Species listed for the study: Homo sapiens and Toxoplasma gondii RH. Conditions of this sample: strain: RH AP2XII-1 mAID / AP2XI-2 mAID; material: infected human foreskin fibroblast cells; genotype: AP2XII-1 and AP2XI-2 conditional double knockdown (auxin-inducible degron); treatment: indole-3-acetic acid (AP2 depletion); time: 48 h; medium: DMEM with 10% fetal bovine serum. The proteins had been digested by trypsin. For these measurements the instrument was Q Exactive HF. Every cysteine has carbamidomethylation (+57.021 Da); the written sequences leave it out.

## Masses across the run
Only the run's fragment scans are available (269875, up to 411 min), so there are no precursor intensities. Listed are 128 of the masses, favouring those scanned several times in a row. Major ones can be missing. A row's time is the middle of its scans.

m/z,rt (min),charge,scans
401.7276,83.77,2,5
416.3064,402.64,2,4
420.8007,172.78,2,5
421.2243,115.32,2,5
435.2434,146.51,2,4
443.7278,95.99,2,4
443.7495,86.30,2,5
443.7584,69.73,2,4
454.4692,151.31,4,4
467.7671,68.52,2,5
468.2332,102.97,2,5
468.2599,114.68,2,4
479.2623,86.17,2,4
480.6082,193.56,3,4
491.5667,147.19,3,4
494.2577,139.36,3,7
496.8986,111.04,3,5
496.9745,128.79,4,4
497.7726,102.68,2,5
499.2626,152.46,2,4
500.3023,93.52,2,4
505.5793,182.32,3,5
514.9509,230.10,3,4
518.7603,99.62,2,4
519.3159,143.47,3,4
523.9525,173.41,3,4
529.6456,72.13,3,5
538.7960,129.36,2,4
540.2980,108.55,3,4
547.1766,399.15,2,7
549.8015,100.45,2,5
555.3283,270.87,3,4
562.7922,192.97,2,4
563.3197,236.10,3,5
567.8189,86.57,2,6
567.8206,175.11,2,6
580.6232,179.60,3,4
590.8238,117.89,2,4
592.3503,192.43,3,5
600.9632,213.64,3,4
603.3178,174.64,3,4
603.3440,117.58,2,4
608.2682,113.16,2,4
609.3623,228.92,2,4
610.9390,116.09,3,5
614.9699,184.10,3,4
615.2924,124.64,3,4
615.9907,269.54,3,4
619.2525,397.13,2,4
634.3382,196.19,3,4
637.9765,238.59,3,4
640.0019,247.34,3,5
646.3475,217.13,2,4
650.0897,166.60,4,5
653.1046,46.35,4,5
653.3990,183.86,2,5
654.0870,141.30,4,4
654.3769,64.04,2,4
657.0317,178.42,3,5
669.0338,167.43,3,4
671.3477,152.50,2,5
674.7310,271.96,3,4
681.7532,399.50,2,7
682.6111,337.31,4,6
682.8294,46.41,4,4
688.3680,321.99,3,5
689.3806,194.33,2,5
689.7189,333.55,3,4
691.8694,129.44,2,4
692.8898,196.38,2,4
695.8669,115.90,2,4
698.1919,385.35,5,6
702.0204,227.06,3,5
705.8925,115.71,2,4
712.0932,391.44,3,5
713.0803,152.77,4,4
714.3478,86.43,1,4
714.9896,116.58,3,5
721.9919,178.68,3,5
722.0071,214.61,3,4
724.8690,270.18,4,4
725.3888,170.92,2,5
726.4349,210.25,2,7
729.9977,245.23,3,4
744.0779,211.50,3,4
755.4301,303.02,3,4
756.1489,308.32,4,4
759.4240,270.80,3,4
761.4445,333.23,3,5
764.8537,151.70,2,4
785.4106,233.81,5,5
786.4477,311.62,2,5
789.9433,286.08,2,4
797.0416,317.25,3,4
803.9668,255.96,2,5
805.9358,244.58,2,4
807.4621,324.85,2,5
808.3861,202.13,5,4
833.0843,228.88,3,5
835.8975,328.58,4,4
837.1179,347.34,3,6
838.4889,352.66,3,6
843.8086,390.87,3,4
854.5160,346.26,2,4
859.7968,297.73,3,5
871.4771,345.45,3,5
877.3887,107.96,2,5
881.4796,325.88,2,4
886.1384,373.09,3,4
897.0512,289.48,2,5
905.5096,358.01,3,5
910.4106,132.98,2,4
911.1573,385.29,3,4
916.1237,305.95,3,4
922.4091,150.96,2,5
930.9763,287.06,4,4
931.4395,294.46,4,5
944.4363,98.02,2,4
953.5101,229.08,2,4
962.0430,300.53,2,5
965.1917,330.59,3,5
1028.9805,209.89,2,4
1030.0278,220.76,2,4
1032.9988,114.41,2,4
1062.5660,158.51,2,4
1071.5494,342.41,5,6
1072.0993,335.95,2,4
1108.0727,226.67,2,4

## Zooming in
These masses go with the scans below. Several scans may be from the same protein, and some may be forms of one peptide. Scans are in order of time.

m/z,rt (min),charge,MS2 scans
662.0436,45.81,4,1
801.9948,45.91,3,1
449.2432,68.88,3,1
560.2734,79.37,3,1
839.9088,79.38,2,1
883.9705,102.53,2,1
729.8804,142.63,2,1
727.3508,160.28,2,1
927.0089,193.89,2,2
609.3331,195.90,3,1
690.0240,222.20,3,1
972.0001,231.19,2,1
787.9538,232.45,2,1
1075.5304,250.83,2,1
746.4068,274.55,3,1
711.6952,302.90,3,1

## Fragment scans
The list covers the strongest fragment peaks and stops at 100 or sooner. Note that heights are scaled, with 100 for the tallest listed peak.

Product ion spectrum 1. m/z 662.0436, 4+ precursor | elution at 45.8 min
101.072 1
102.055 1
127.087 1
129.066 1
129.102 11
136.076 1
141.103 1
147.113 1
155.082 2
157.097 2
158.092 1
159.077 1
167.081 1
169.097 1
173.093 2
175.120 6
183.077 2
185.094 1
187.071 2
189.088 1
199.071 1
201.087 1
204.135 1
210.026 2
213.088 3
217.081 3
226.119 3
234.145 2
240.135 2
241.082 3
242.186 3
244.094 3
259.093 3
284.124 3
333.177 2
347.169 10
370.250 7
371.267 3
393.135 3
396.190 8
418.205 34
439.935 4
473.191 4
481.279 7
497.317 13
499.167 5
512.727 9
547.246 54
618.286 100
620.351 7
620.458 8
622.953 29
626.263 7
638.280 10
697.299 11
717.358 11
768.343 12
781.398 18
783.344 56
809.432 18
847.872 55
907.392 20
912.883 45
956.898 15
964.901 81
Labelled peaks: imm Q = 101.072 | imm E = 102.055 | PG-CO internal = 127.087 | AG internal = 129.066 | PG internal = 155.082 | y1-NH3 = 158.092 | GE-CO internal = 159.077 | AE-CO internal = 173.093 | y1 = 175.120 | AE-H2O internal = 183.077 | GE internal = 187.071 | AE internal = 201.087 | QP internal = 226.119 | b2 = 242.186 | GEG internal = 244.094 | PGE internal = 284.124 | y3 = 347.169 | b3 = 370.250 | y4 = 418.205 | b4-NH3 = 481.279 | y5 = 547.246 | y6 = 618.286 | y7 = 717.358 | b16²⁺ = 907.392 | b17²⁺ = 964.901
Possible identities:
  LKQQPGEGEDEDKDEDDVAEAGDR [90%]
Source protein: DNA-directed RNA polymerase subunit (BN1205_066240, B9PMD7, Toxoplasma gondii)

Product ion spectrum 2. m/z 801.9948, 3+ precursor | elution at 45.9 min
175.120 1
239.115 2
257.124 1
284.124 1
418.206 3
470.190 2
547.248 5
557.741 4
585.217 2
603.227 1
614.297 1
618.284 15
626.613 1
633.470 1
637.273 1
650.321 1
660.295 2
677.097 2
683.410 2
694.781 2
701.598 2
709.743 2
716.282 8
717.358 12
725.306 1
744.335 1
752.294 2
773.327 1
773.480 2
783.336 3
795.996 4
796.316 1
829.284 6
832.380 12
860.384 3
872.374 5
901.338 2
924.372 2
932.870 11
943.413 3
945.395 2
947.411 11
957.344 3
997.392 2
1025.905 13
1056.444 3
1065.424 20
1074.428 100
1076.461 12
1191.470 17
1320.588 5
Compared with scan 1, this peptide measures about 241.18 Da lighter. Shared peaks include scan 1's y1, y4, y5, y6 and y7.
Labelled peaks: y1 = 175.120 | b2-H2O = 239.115 | b2 = 257.124 | PGE internal = 284.124 | y4 = 418.206 | PGEGE internal = 470.190 | y5 = 547.248 | PGEGED internal = 585.217 | y6 = 618.284 | y12²⁺ = 660.295 | y7 = 717.358 | y14-H2O²⁺ = 773.327 | parent-H2O³⁺ = 795.996 | parent-NH3³⁺ = 796.316 | y8 = 832.380 | y17²⁺ = 932.870 | y9 = 947.411 | y18²⁺ = 997.392 | y19²⁺ = 1025.905 | y20-H2O²⁺ = 1065.424 | y20²⁺ = 1074.428 | y10 = 1076.461 | y11 = 1191.470
Possible identities:
  QQPGEGEDEDKDEDDVAEAGDR [99%]
Source protein: DNA-directed RNA polymerase subunit (BN1205_066240, B9PMD7, Toxoplasma gondii)

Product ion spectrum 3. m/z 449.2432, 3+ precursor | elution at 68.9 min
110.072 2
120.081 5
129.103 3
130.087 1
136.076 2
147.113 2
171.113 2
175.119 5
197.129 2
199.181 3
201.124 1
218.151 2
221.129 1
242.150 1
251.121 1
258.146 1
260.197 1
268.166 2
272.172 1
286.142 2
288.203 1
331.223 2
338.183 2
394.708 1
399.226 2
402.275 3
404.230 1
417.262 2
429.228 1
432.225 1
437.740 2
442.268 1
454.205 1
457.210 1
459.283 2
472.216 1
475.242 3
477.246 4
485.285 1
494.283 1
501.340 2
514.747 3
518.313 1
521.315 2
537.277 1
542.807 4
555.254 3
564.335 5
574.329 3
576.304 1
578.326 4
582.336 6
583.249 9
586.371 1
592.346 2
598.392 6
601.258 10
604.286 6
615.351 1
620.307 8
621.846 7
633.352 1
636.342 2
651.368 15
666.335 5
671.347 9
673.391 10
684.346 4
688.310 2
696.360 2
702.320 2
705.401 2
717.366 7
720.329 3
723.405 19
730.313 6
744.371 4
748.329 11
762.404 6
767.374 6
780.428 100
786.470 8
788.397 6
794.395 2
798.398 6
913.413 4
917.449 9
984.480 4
Labelled peaks: imm F = 120.081 | y1-H2O = 129.103 | y1-NH3 = 130.087 | y1 = 147.113 | y2-NH3 = 201.124 | y2 = 218.151 | y4 = 402.275 | b4-H2O = 454.205 | b4 = 472.216 | y5 = 501.340 | b5-H2O = 583.249 | y6 = 598.392 | b5 = 601.258 | a6 = 720.329 | b6-H2O = 730.313 | b6 = 748.329
Possible identities:
  EGREEFPVAIAK [90%]
Source protein: WD40 repeat-containing protein SMU1 (BN1205_084150, B9PTG1, Toxoplasma gondii)

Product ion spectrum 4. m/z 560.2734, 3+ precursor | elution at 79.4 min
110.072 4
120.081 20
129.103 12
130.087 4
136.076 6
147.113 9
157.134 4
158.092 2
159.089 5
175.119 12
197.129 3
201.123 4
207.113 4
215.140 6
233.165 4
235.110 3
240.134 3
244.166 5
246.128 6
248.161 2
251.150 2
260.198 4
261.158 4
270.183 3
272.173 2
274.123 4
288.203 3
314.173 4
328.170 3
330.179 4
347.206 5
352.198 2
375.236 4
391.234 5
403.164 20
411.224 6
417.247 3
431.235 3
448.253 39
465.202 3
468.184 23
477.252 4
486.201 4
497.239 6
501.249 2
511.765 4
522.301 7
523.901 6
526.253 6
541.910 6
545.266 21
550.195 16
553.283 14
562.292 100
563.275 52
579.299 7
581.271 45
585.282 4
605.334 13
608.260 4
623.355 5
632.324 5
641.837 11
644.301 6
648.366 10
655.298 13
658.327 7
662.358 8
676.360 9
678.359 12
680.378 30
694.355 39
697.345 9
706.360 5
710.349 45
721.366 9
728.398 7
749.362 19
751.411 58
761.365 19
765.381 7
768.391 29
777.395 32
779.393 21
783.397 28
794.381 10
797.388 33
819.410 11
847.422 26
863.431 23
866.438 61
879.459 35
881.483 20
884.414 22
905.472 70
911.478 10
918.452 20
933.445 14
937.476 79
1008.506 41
Labelled peaks: imm H = 110.072 | imm F = 120.081 | y1-NH3 = 158.092 | y1 = 175.119 | y3-NH3 = 330.179 | y3 = 347.206 | THL internal = 352.198 | y4 = 448.253 | FDTT internal = 465.202 | b4 = 468.184 | y5-H2O = 545.266 | y5 = 563.275 | b5 = 581.271 | b6 = 694.355 | y6 = 710.349 | b7-H2O = 777.395 | y7 = 797.388 | y8 = 884.414
Possible identities:
  DNTHLLTSSFDTTAR [99%]
Source protein: WD40 repeat-containing protein SMU1 (BN1205_084150, B9PTG1, Toxoplasma gondii)

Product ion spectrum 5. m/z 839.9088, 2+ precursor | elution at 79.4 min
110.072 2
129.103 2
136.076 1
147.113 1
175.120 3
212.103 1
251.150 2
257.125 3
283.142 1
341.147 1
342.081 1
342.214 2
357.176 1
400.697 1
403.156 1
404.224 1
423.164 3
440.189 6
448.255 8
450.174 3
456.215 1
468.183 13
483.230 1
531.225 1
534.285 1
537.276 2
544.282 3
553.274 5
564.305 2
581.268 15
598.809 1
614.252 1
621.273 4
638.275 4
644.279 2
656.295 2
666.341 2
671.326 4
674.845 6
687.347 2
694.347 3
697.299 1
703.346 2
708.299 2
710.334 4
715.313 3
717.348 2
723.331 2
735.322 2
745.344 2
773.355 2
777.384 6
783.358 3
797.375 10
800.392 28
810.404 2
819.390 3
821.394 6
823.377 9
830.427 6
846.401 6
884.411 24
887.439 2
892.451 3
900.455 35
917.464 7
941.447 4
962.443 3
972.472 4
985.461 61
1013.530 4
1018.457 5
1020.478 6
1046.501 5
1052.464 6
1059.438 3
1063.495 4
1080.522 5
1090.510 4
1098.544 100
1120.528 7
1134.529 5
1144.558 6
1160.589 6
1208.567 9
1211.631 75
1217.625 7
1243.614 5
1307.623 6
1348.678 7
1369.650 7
Same neutral mass as scan 4, at another charge and at about the same time. Shared peaks include scan 4's b4, b5, b6, y1, y4, y6, y7 and y8.
Labelled peaks: imm H = 110.072 | y1 = 175.120 | HL internal = 251.150 | a4 = 440.189 | y4 = 448.255 | b4-H2O = 450.174 | b4 = 468.183 | a5 = 553.274 | b5 = 581.268 | y12-NH3²⁺ = 666.341 | y12²⁺ = 674.845 | b6 = 694.347 | y6 = 710.334 | b7-H2O = 777.384 | y7 = 797.375 | y8 = 884.411 | y9 = 985.461 | y10-H2O = 1080.522 | y10 = 1098.544 | y11 = 1211.631 | y12 = 1348.678
Possible identities:
  DNTHLLTSSFDTTAR [99%]
Source protein: WD40 repeat-containing protein SMU1 (BN1205_084150, B9PTG1, Toxoplasma gondii)

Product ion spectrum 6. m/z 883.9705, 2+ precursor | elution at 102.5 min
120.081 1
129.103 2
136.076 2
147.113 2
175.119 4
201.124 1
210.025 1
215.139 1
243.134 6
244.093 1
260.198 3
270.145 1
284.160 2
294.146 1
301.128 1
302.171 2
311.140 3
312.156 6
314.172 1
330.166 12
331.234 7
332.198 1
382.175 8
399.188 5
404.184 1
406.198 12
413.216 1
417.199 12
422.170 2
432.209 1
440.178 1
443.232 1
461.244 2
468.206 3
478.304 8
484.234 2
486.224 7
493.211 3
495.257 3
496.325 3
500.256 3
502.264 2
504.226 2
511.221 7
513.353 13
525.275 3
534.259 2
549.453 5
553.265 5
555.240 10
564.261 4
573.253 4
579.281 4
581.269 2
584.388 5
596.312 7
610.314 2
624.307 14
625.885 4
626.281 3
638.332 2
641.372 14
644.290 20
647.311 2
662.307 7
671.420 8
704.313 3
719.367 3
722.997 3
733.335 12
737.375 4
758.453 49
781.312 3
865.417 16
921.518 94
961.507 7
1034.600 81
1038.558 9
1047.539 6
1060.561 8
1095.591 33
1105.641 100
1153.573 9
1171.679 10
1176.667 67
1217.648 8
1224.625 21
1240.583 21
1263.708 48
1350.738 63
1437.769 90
Labelled peaks: imm Y = 136.076 | y1 = 175.119 | SL internal = 201.124 | a3 = 302.171 | b3-H2O = 312.156 | b3 = 330.166 | b4-H2O = 399.188 | b4 = 417.199 | b5-H2O = 486.224 | y4-NH3 = 496.325 | b5 = 504.226 | y4 = 513.353 | b6-H2O = 573.253 | y5 = 584.388 | b7-H2O = 644.290 | b7 = 662.307 | y6 = 671.420 | b8 = 733.335 | y7 = 758.453 | y8 = 921.518 | y9 = 1034.600 | y10 = 1105.641 | y11 = 1176.667 | y12 = 1263.708 | y13 = 1350.738 | y14 = 1437.769
Possible identities:
  [Acetyl]-SSLSSSAALYSSAPLKR [99%]
Source protein: DNA-directed RNA polymerase subunit (BN1205_066240, B9PMD7, Toxoplasma gondii)

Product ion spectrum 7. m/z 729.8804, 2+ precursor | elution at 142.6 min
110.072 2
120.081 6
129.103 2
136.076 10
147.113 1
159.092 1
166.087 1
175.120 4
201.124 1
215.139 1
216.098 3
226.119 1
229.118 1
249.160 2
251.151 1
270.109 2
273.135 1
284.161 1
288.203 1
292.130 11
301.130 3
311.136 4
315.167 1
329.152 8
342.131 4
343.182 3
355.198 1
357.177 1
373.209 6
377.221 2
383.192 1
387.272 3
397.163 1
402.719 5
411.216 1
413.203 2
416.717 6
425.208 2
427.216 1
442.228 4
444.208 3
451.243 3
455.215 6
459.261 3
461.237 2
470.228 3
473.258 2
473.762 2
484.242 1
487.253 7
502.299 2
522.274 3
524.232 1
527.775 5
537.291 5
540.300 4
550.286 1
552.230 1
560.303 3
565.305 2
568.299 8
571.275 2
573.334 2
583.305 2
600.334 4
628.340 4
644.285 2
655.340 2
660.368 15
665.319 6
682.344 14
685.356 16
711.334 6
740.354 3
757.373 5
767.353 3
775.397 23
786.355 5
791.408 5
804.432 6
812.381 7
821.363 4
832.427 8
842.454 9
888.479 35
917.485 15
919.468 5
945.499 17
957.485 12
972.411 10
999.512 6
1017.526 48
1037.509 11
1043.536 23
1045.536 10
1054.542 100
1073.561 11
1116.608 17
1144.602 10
Labelled peaks: y1 = 175.120 | y2 = 288.203 | b3-H2O = 311.136 | b3 = 329.152 | NLE internal = 357.177 | y3 = 387.272 | b4-NH3 = 425.208 | b4 = 442.228 | y4 = 502.299 | b5 = 571.275 | y5 = 573.334 | y6 = 660.368 | y7-H2O = 757.373 | y7 = 775.397 | y8 = 888.479 | y9-H2O = 999.512 | y9 = 1017.526
Possible identities:
  [Acetyl]-ATNLEIDSADVIR [99%]
Source protein: WD40 repeat-containing protein SMU1 (BN1205_084150, B9PTG1, Toxoplasma gondii)

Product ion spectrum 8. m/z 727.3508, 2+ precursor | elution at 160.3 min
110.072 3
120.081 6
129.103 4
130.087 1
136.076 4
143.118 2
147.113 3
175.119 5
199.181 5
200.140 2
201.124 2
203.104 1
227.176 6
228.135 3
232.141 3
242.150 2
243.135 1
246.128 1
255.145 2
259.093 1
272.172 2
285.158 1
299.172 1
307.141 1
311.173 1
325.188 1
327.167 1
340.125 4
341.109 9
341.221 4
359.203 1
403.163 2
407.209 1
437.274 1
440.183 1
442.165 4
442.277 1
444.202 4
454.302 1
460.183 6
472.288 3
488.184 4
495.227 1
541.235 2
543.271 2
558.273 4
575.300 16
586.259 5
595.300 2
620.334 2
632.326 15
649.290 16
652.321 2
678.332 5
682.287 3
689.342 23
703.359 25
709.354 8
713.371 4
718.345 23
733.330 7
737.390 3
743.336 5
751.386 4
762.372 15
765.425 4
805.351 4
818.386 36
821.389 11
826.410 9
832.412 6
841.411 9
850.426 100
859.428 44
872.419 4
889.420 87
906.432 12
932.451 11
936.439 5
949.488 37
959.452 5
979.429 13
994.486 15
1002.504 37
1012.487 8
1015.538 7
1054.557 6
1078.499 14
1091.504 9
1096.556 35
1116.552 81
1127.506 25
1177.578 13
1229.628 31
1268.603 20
Labelled peaks: imm F = 120.081 | y1 = 175.119 | y2-NH3 = 255.145 | y2 = 272.172 | b4-H2O = 340.125 | b4-NH3 = 341.109 | y3 = 359.203 | y4 = 472.288 | b5-NH3 = 488.184 | b6-H2O = 586.259 | y5 = 632.326 | y6 = 703.359 | parent-H2O²⁺ = 718.345 | b7-H2O = 733.330 | b8-NH3 = 805.351 | y7-H2O = 832.412 | y7 = 850.426 | y8-NH3 = 932.451 | y8 = 949.488 | y9 = 1096.556 | y11 = 1268.603
Possible identities:
  QGGDFVFACLSPR [99%]
Source protein: WD40 repeat-containing protein SMU1 (BN1205_084150, B9PTG1, Toxoplasma gondii)

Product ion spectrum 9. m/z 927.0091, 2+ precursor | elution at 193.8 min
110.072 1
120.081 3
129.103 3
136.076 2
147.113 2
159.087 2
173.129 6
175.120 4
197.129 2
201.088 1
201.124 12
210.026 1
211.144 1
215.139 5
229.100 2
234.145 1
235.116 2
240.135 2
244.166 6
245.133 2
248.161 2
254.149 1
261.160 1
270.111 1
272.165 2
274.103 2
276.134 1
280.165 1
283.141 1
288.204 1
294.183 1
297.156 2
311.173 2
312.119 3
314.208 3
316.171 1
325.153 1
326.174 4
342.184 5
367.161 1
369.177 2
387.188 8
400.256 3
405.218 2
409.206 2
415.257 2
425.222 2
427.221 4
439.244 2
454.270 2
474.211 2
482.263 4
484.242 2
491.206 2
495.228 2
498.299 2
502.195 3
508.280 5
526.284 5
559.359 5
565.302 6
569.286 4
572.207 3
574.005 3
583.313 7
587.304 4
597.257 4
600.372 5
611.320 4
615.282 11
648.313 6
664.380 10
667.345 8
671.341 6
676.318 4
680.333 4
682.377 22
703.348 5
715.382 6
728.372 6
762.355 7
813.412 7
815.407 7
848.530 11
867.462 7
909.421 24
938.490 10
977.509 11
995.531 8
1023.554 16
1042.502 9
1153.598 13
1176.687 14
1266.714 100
Labelled peaks: y1-H2O = 129.103 | y1 = 147.113 | a2 = 173.129 | b2 = 201.124 | y2 = 244.166 | GVP internal = 254.149 | GDP internal = 270.111 | TGD internal = 274.103 | b3 = 314.208 | PID internal = 326.174 | PML internal = 342.184 | ITGD internal = 387.188 | y4 = 400.256 | b4 = 415.257 | PIDT internal = 427.221 | b5-H2O = 454.270 | PIDTVG internal = 583.313 | b6 = 587.304 | y6 = 600.372 | y12 = 1266.714
Possible identities:
  TVITGDPMLPIDTVGVPK [99%]
Source protein: DNA-directed RNA polymerase subunit (BN1205_066240, B9PMD7, Toxoplasma gondii)

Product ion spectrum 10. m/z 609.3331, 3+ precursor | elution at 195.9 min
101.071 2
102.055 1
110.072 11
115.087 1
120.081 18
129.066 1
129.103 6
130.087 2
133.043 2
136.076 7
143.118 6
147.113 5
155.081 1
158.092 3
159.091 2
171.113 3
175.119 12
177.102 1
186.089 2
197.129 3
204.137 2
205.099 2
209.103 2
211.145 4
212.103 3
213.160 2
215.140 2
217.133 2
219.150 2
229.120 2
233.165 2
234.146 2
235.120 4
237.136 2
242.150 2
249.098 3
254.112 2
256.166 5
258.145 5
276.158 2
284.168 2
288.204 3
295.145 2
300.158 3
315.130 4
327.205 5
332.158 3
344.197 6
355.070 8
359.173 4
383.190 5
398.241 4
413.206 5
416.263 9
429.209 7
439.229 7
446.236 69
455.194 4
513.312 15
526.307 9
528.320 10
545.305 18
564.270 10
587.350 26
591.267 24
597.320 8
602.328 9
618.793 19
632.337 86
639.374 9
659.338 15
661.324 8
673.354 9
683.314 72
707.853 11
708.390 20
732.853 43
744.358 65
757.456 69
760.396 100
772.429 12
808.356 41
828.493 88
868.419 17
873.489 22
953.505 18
Labelled peaks: imm Q = 101.071 | imm E = 102.055 | a2 = 115.087 | y1-NH3 = 158.092 | y1 = 175.119 | b3 = 256.166 | ANE internal = 315.130 | b4 = 327.205 | y3-NH3 = 332.158 | y4-NH3 = 429.209 | y4 = 446.236 | y5 = 545.305 | y6 = 632.337 | y7 = 760.396 | b10 = 953.505
Possible identities:
  AAIAQAIANELQSVPSSR [99%]
Source protein: WD40 repeat-containing protein SMU1 (BN1205_084150, B9PTG1, Toxoplasma gondii)

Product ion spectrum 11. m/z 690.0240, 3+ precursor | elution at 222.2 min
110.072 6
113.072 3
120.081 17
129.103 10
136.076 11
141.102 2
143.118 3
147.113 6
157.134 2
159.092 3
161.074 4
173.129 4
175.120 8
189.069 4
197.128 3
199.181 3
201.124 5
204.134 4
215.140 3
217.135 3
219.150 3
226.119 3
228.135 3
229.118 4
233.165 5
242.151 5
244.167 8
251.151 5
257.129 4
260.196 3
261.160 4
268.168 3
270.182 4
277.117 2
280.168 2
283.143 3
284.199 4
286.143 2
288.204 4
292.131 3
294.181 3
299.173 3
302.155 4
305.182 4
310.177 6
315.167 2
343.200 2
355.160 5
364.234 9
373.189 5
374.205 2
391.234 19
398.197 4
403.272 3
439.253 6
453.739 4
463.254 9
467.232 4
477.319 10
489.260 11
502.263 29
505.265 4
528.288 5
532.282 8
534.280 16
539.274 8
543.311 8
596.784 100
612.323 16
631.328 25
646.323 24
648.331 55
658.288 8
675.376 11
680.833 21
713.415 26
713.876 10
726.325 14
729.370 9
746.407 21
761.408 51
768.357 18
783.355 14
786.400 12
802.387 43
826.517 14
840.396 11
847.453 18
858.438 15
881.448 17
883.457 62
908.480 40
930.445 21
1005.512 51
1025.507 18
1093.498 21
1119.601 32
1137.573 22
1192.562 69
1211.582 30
Labelled peaks: imm F = 120.081 | y1-H2O = 129.103 | y1 = 147.113 | a2 = 161.074 | b2 = 189.069 | y2 = 204.134 | PAG internal = 226.119 | LNA internal = 299.173 | b3 = 302.155 | y3 = 305.182 | GEK internal = 315.167 | PAGE internal = 355.160 | y4-H2O = 374.205 | y5 = 463.254 | y6 = 534.280 | y7 = 648.331 | y8 = 761.408 | y17²⁺ = 883.457 | y9 = 908.480 | y19²⁺ = 1005.512
Possible identities:
  GMLPAGEKFDLFLNAASTGK via the M+1 peak [99%]
Source protein: WD40 repeat-containing protein SMU1 (BN1205_084150, B9PTG1, Toxoplasma gondii)

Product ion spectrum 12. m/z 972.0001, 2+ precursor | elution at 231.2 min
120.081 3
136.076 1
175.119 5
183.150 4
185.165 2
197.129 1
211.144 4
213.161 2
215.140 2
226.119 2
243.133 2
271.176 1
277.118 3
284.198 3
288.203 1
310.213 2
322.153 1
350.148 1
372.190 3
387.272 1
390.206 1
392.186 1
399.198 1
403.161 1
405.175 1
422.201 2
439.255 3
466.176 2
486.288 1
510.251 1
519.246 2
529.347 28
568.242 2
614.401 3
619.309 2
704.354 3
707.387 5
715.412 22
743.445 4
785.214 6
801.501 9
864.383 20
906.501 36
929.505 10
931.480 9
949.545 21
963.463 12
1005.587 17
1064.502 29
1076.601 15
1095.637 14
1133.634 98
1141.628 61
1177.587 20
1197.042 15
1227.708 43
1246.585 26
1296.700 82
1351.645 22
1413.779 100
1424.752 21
Labelled peaks: imm F = 120.081 | imm Y = 136.076 | y1 = 175.119 | a2 = 215.140 | b2 = 243.133 | y2-NH3 = 271.176 | y2 = 288.203 | b3-H2O = 372.190 | y3 = 387.272 | b3 = 390.206 | VYE internal = 392.186 | FEQ internal = 405.175 | b4 = 519.246 | FEQY internal = 568.242 | y5 = 614.401 | y6 = 743.445 | y7 = 906.501 | y8 = 1005.587 | y9 = 1076.601 | y10 = 1133.634 | y11 = 1296.700 | y12 = 1424.752
Possible identities:
  ELFEQYGAVYEINVLR [99%]
Source protein: CUGBP Elav-like family member 1 (CELF1, Q92879, Homo sapiens)
Probable second peptide in the scan: VLALTFRPLTDADVAALR, charge 2, m/z 971.56; its peaks: b2 = 213.161 | b3 = 284.198 | y5 = 529.347 | y7 = 715.412 | b7 = 801.501 | y9 = 931.480 | y11 = 1141.628 | b11 = 1227.708 | b13 = 1413.779

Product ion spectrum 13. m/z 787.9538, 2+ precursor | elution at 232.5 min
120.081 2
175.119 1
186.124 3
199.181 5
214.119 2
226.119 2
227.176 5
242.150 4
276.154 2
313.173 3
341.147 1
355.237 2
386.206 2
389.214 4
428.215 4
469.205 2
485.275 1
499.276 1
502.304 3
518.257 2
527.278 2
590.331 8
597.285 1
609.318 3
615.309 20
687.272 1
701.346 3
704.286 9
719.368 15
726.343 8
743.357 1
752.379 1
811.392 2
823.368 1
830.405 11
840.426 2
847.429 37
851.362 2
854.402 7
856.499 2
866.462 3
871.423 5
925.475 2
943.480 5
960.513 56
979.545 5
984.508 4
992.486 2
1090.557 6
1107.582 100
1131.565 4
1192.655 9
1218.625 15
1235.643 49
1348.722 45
Labelled peaks: imm F = 120.081 | y1 = 175.119 | a2 = 199.181 | b2 = 227.176 | LQ internal = 242.150 | ILQ internal = 355.237 | ILQF internal = 502.304 | y5 = 590.331 | y10-H2O²⁺ = 609.318 | y6 = 719.368 | y7-NH3 = 830.405 | y7 = 847.429 | y8-NH3 = 943.480 | y8 = 960.513 | y9-NH3 = 1090.557 | y9 = 1107.582 | y10-NH3 = 1218.625 | y10 = 1235.643 | y11 = 1348.722
Possible identities:
  LILQFLQESNLTR [99%]
Source protein: WD40 repeat-containing protein SMU1 (BN1205_084150, B9PTG1, Toxoplasma gondii)
Probable second peptide in the scan: NVVDVPQSFEDFLQQPDQQK, charge 3, m/z 787.72; its peaks: b2 = 214.119 | b4 = 428.215 | y4 = 518.257 | y5 = 615.309 | y7 = 871.423 | y8 = 984.508

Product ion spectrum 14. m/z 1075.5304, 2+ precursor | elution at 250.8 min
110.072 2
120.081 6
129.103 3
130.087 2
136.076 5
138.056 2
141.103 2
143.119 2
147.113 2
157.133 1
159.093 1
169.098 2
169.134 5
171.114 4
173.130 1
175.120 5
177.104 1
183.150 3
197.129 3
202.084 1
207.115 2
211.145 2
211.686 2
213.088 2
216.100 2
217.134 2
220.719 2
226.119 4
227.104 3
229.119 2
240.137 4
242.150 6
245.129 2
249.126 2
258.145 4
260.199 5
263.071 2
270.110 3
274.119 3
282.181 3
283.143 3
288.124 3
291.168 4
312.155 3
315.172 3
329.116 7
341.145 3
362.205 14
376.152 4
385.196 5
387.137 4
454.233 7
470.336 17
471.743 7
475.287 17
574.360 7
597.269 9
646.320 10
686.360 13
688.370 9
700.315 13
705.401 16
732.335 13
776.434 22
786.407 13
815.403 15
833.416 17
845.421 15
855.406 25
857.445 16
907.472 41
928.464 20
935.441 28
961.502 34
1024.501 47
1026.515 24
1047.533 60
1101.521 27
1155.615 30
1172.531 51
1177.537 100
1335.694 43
Labelled peaks: y1-H2O = 129.103 | y1-NH3 = 130.087 | a2 = 143.119 | y1 = 147.113 | b2 = 171.114 | AGS internal = 216.100 | b3 = 242.150 | y3 = 291.168 | y4 = 362.205 | y5 = 475.287 | y6 = 574.360 | y7-NH3 = 688.370 | y7 = 705.401 | y8 = 776.434 | y9 = 907.472 | y13 = 1335.694
Possible identities:
  VAAESLDESNNIMAMVLAGSK [99%]
Source protein: DNA-directed RNA polymerase subunit (BN1205_066240, B9PMD7, Toxoplasma gondii)

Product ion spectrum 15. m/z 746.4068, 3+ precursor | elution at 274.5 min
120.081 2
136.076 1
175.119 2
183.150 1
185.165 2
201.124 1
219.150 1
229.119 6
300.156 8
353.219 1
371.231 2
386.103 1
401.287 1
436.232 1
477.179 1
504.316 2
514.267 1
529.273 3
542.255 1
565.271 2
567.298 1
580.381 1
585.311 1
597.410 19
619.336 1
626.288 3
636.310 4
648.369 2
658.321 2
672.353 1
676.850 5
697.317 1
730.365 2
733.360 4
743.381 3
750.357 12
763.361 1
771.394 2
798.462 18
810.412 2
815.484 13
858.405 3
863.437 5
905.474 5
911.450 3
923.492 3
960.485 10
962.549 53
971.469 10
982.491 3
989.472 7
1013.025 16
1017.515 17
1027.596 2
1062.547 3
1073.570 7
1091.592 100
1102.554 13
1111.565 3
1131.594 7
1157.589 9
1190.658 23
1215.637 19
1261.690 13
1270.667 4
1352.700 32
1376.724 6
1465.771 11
Labelled peaks: y1 = 175.119 | a2 = 185.165 | GSLI internal = 371.231 | y5 = 529.273 | y6 = 658.321 | y11²⁺ = 676.850 | y7 = 771.394 | y16²⁺ = 905.474 | y8-H2O = 971.469 | y8 = 989.472 | y19²⁺ = 1013.025 | y20²⁺ = 1062.547 | y9 = 1102.554 | y10 = 1215.637 | y11 = 1352.700 | y12 = 1465.771
Possible identities:
  IVGSASGSLIHLLW[Dioxidation]LEAGPER [90%]
Source protein: DNA-directed RNA polymerase subunit (BN1205_066240, B9PMD7, Toxoplasma gondii)

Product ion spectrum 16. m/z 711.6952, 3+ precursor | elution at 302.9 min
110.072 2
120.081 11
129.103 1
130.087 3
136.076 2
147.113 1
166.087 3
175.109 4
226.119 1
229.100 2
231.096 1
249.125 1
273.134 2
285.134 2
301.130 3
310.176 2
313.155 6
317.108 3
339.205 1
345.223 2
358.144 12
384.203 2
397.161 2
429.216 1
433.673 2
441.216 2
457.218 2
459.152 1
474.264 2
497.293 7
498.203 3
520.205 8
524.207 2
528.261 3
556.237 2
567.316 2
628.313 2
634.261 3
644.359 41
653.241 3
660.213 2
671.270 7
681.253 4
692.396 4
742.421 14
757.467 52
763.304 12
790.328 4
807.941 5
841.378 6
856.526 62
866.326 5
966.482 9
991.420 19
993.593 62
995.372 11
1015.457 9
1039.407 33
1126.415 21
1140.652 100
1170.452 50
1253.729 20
Labelled peaks: imm H = 110.072 | imm F = 120.081 | a2 = 175.109 | TE internal = 231.096 | FH internal = 285.134 | SND internal = 317.108 | y3 = 345.223 | FHV internal = 384.203 | y4 = 474.264 | y9²⁺ = 497.293 | y13²⁺ = 742.421 | y7 = 757.467 | y14²⁺ = 807.941 | y8 = 856.526 | y9 = 993.593 | y10 = 1140.652 | y11 = 1253.729
Possible identities:
  TTSNDMTEIFHVLGIEAVR [99%]
Source protein: DNA-directed RNA polymerase subunit (BN1205_066240, B9PMD7, Toxoplasma gondii)

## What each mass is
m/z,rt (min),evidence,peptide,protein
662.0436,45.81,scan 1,LKQQPGEGEDEDKDEDDVAEAGDR,DNA-directed RNA polymerase subunit (B9PMD7)
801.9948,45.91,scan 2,QQPGEGEDEDKDEDDVAEAGDR,DNA-directed RNA polymerase subunit (B9PMD7)
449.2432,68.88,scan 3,EGREEFPVAIAK,WD40 repeat-containing protein SMU1 (B9PTG1)
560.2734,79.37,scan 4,DNTHLLTSSFDTTAR,WD40 repeat-containing protein SMU1 (B9PTG1)
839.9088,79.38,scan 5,DNTHLLTSSFDTTAR,WD40 repeat-containing protein SMU1 (B9PTG1)
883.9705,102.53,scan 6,[Acetyl]-SSLSSSAALYSSAPLKR,DNA-directed RNA polymerase subunit (B9PMD7)
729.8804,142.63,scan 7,[Acetyl]-ATNLEIDSADVIR,WD40 repeat-containing protein SMU1 (B9PTG1)
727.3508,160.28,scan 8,QGGDFVFACLSPR,WD40 repeat-containing protein SMU1 (B9PTG1)
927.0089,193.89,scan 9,TVITGDPMLPIDTVGVPK,DNA-directed RNA polymerase subunit (B9PMD7)
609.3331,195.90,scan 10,AAIAQAIANELQSVPSSR,WD40 repeat-containing protein SMU1 (B9PTG1)
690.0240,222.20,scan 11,GMLPAGEKFDLFLNAASTGK via the M+1 peak,WD40 repeat-containing protein SMU1 (B9PTG1)
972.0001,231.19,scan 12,ELFEQYGAVYEINVLR,CELF1
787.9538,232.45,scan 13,LILQFLQESNLTR,WD40 repeat-containing protein SMU1 (B9PTG1)
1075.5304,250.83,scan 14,VAAESLDESNNIMAMVLAGSK,DNA-directed RNA polymerase subunit (B9PMD7)
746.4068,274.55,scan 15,IVGSASGSLIHLLW[Dioxidation]LEAGPER,DNA-directed RNA polymerase subunit (B9PMD7)
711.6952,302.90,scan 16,TTSNDMTEIFHVLGIEAVR,DNA-directed RNA polymerase subunit (B9PMD7)

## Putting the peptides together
- Scans 1, 2, 6, 9, 14, 15 and 16: 7 peptides of DNA-directed RNA polymerase subunit (BN1205_066240, B9PMD7, Toxoplasma gondii). These scans cover residues 2-18, 358-375, 647-667, 758-778, 1271-1294 and 1364-1382 of its 1892 residues.
- Scans 3, 4, 5, 7, 8, 10, 11 and 13: 7 peptides of WD40 repeat-containing protein SMU1 (BN1205_084150, B9PTG1, Toxoplasma gondii). These scans cover residues 2-27, 144-161, 177-208, 319-333 and 449-461 of its 521 residues.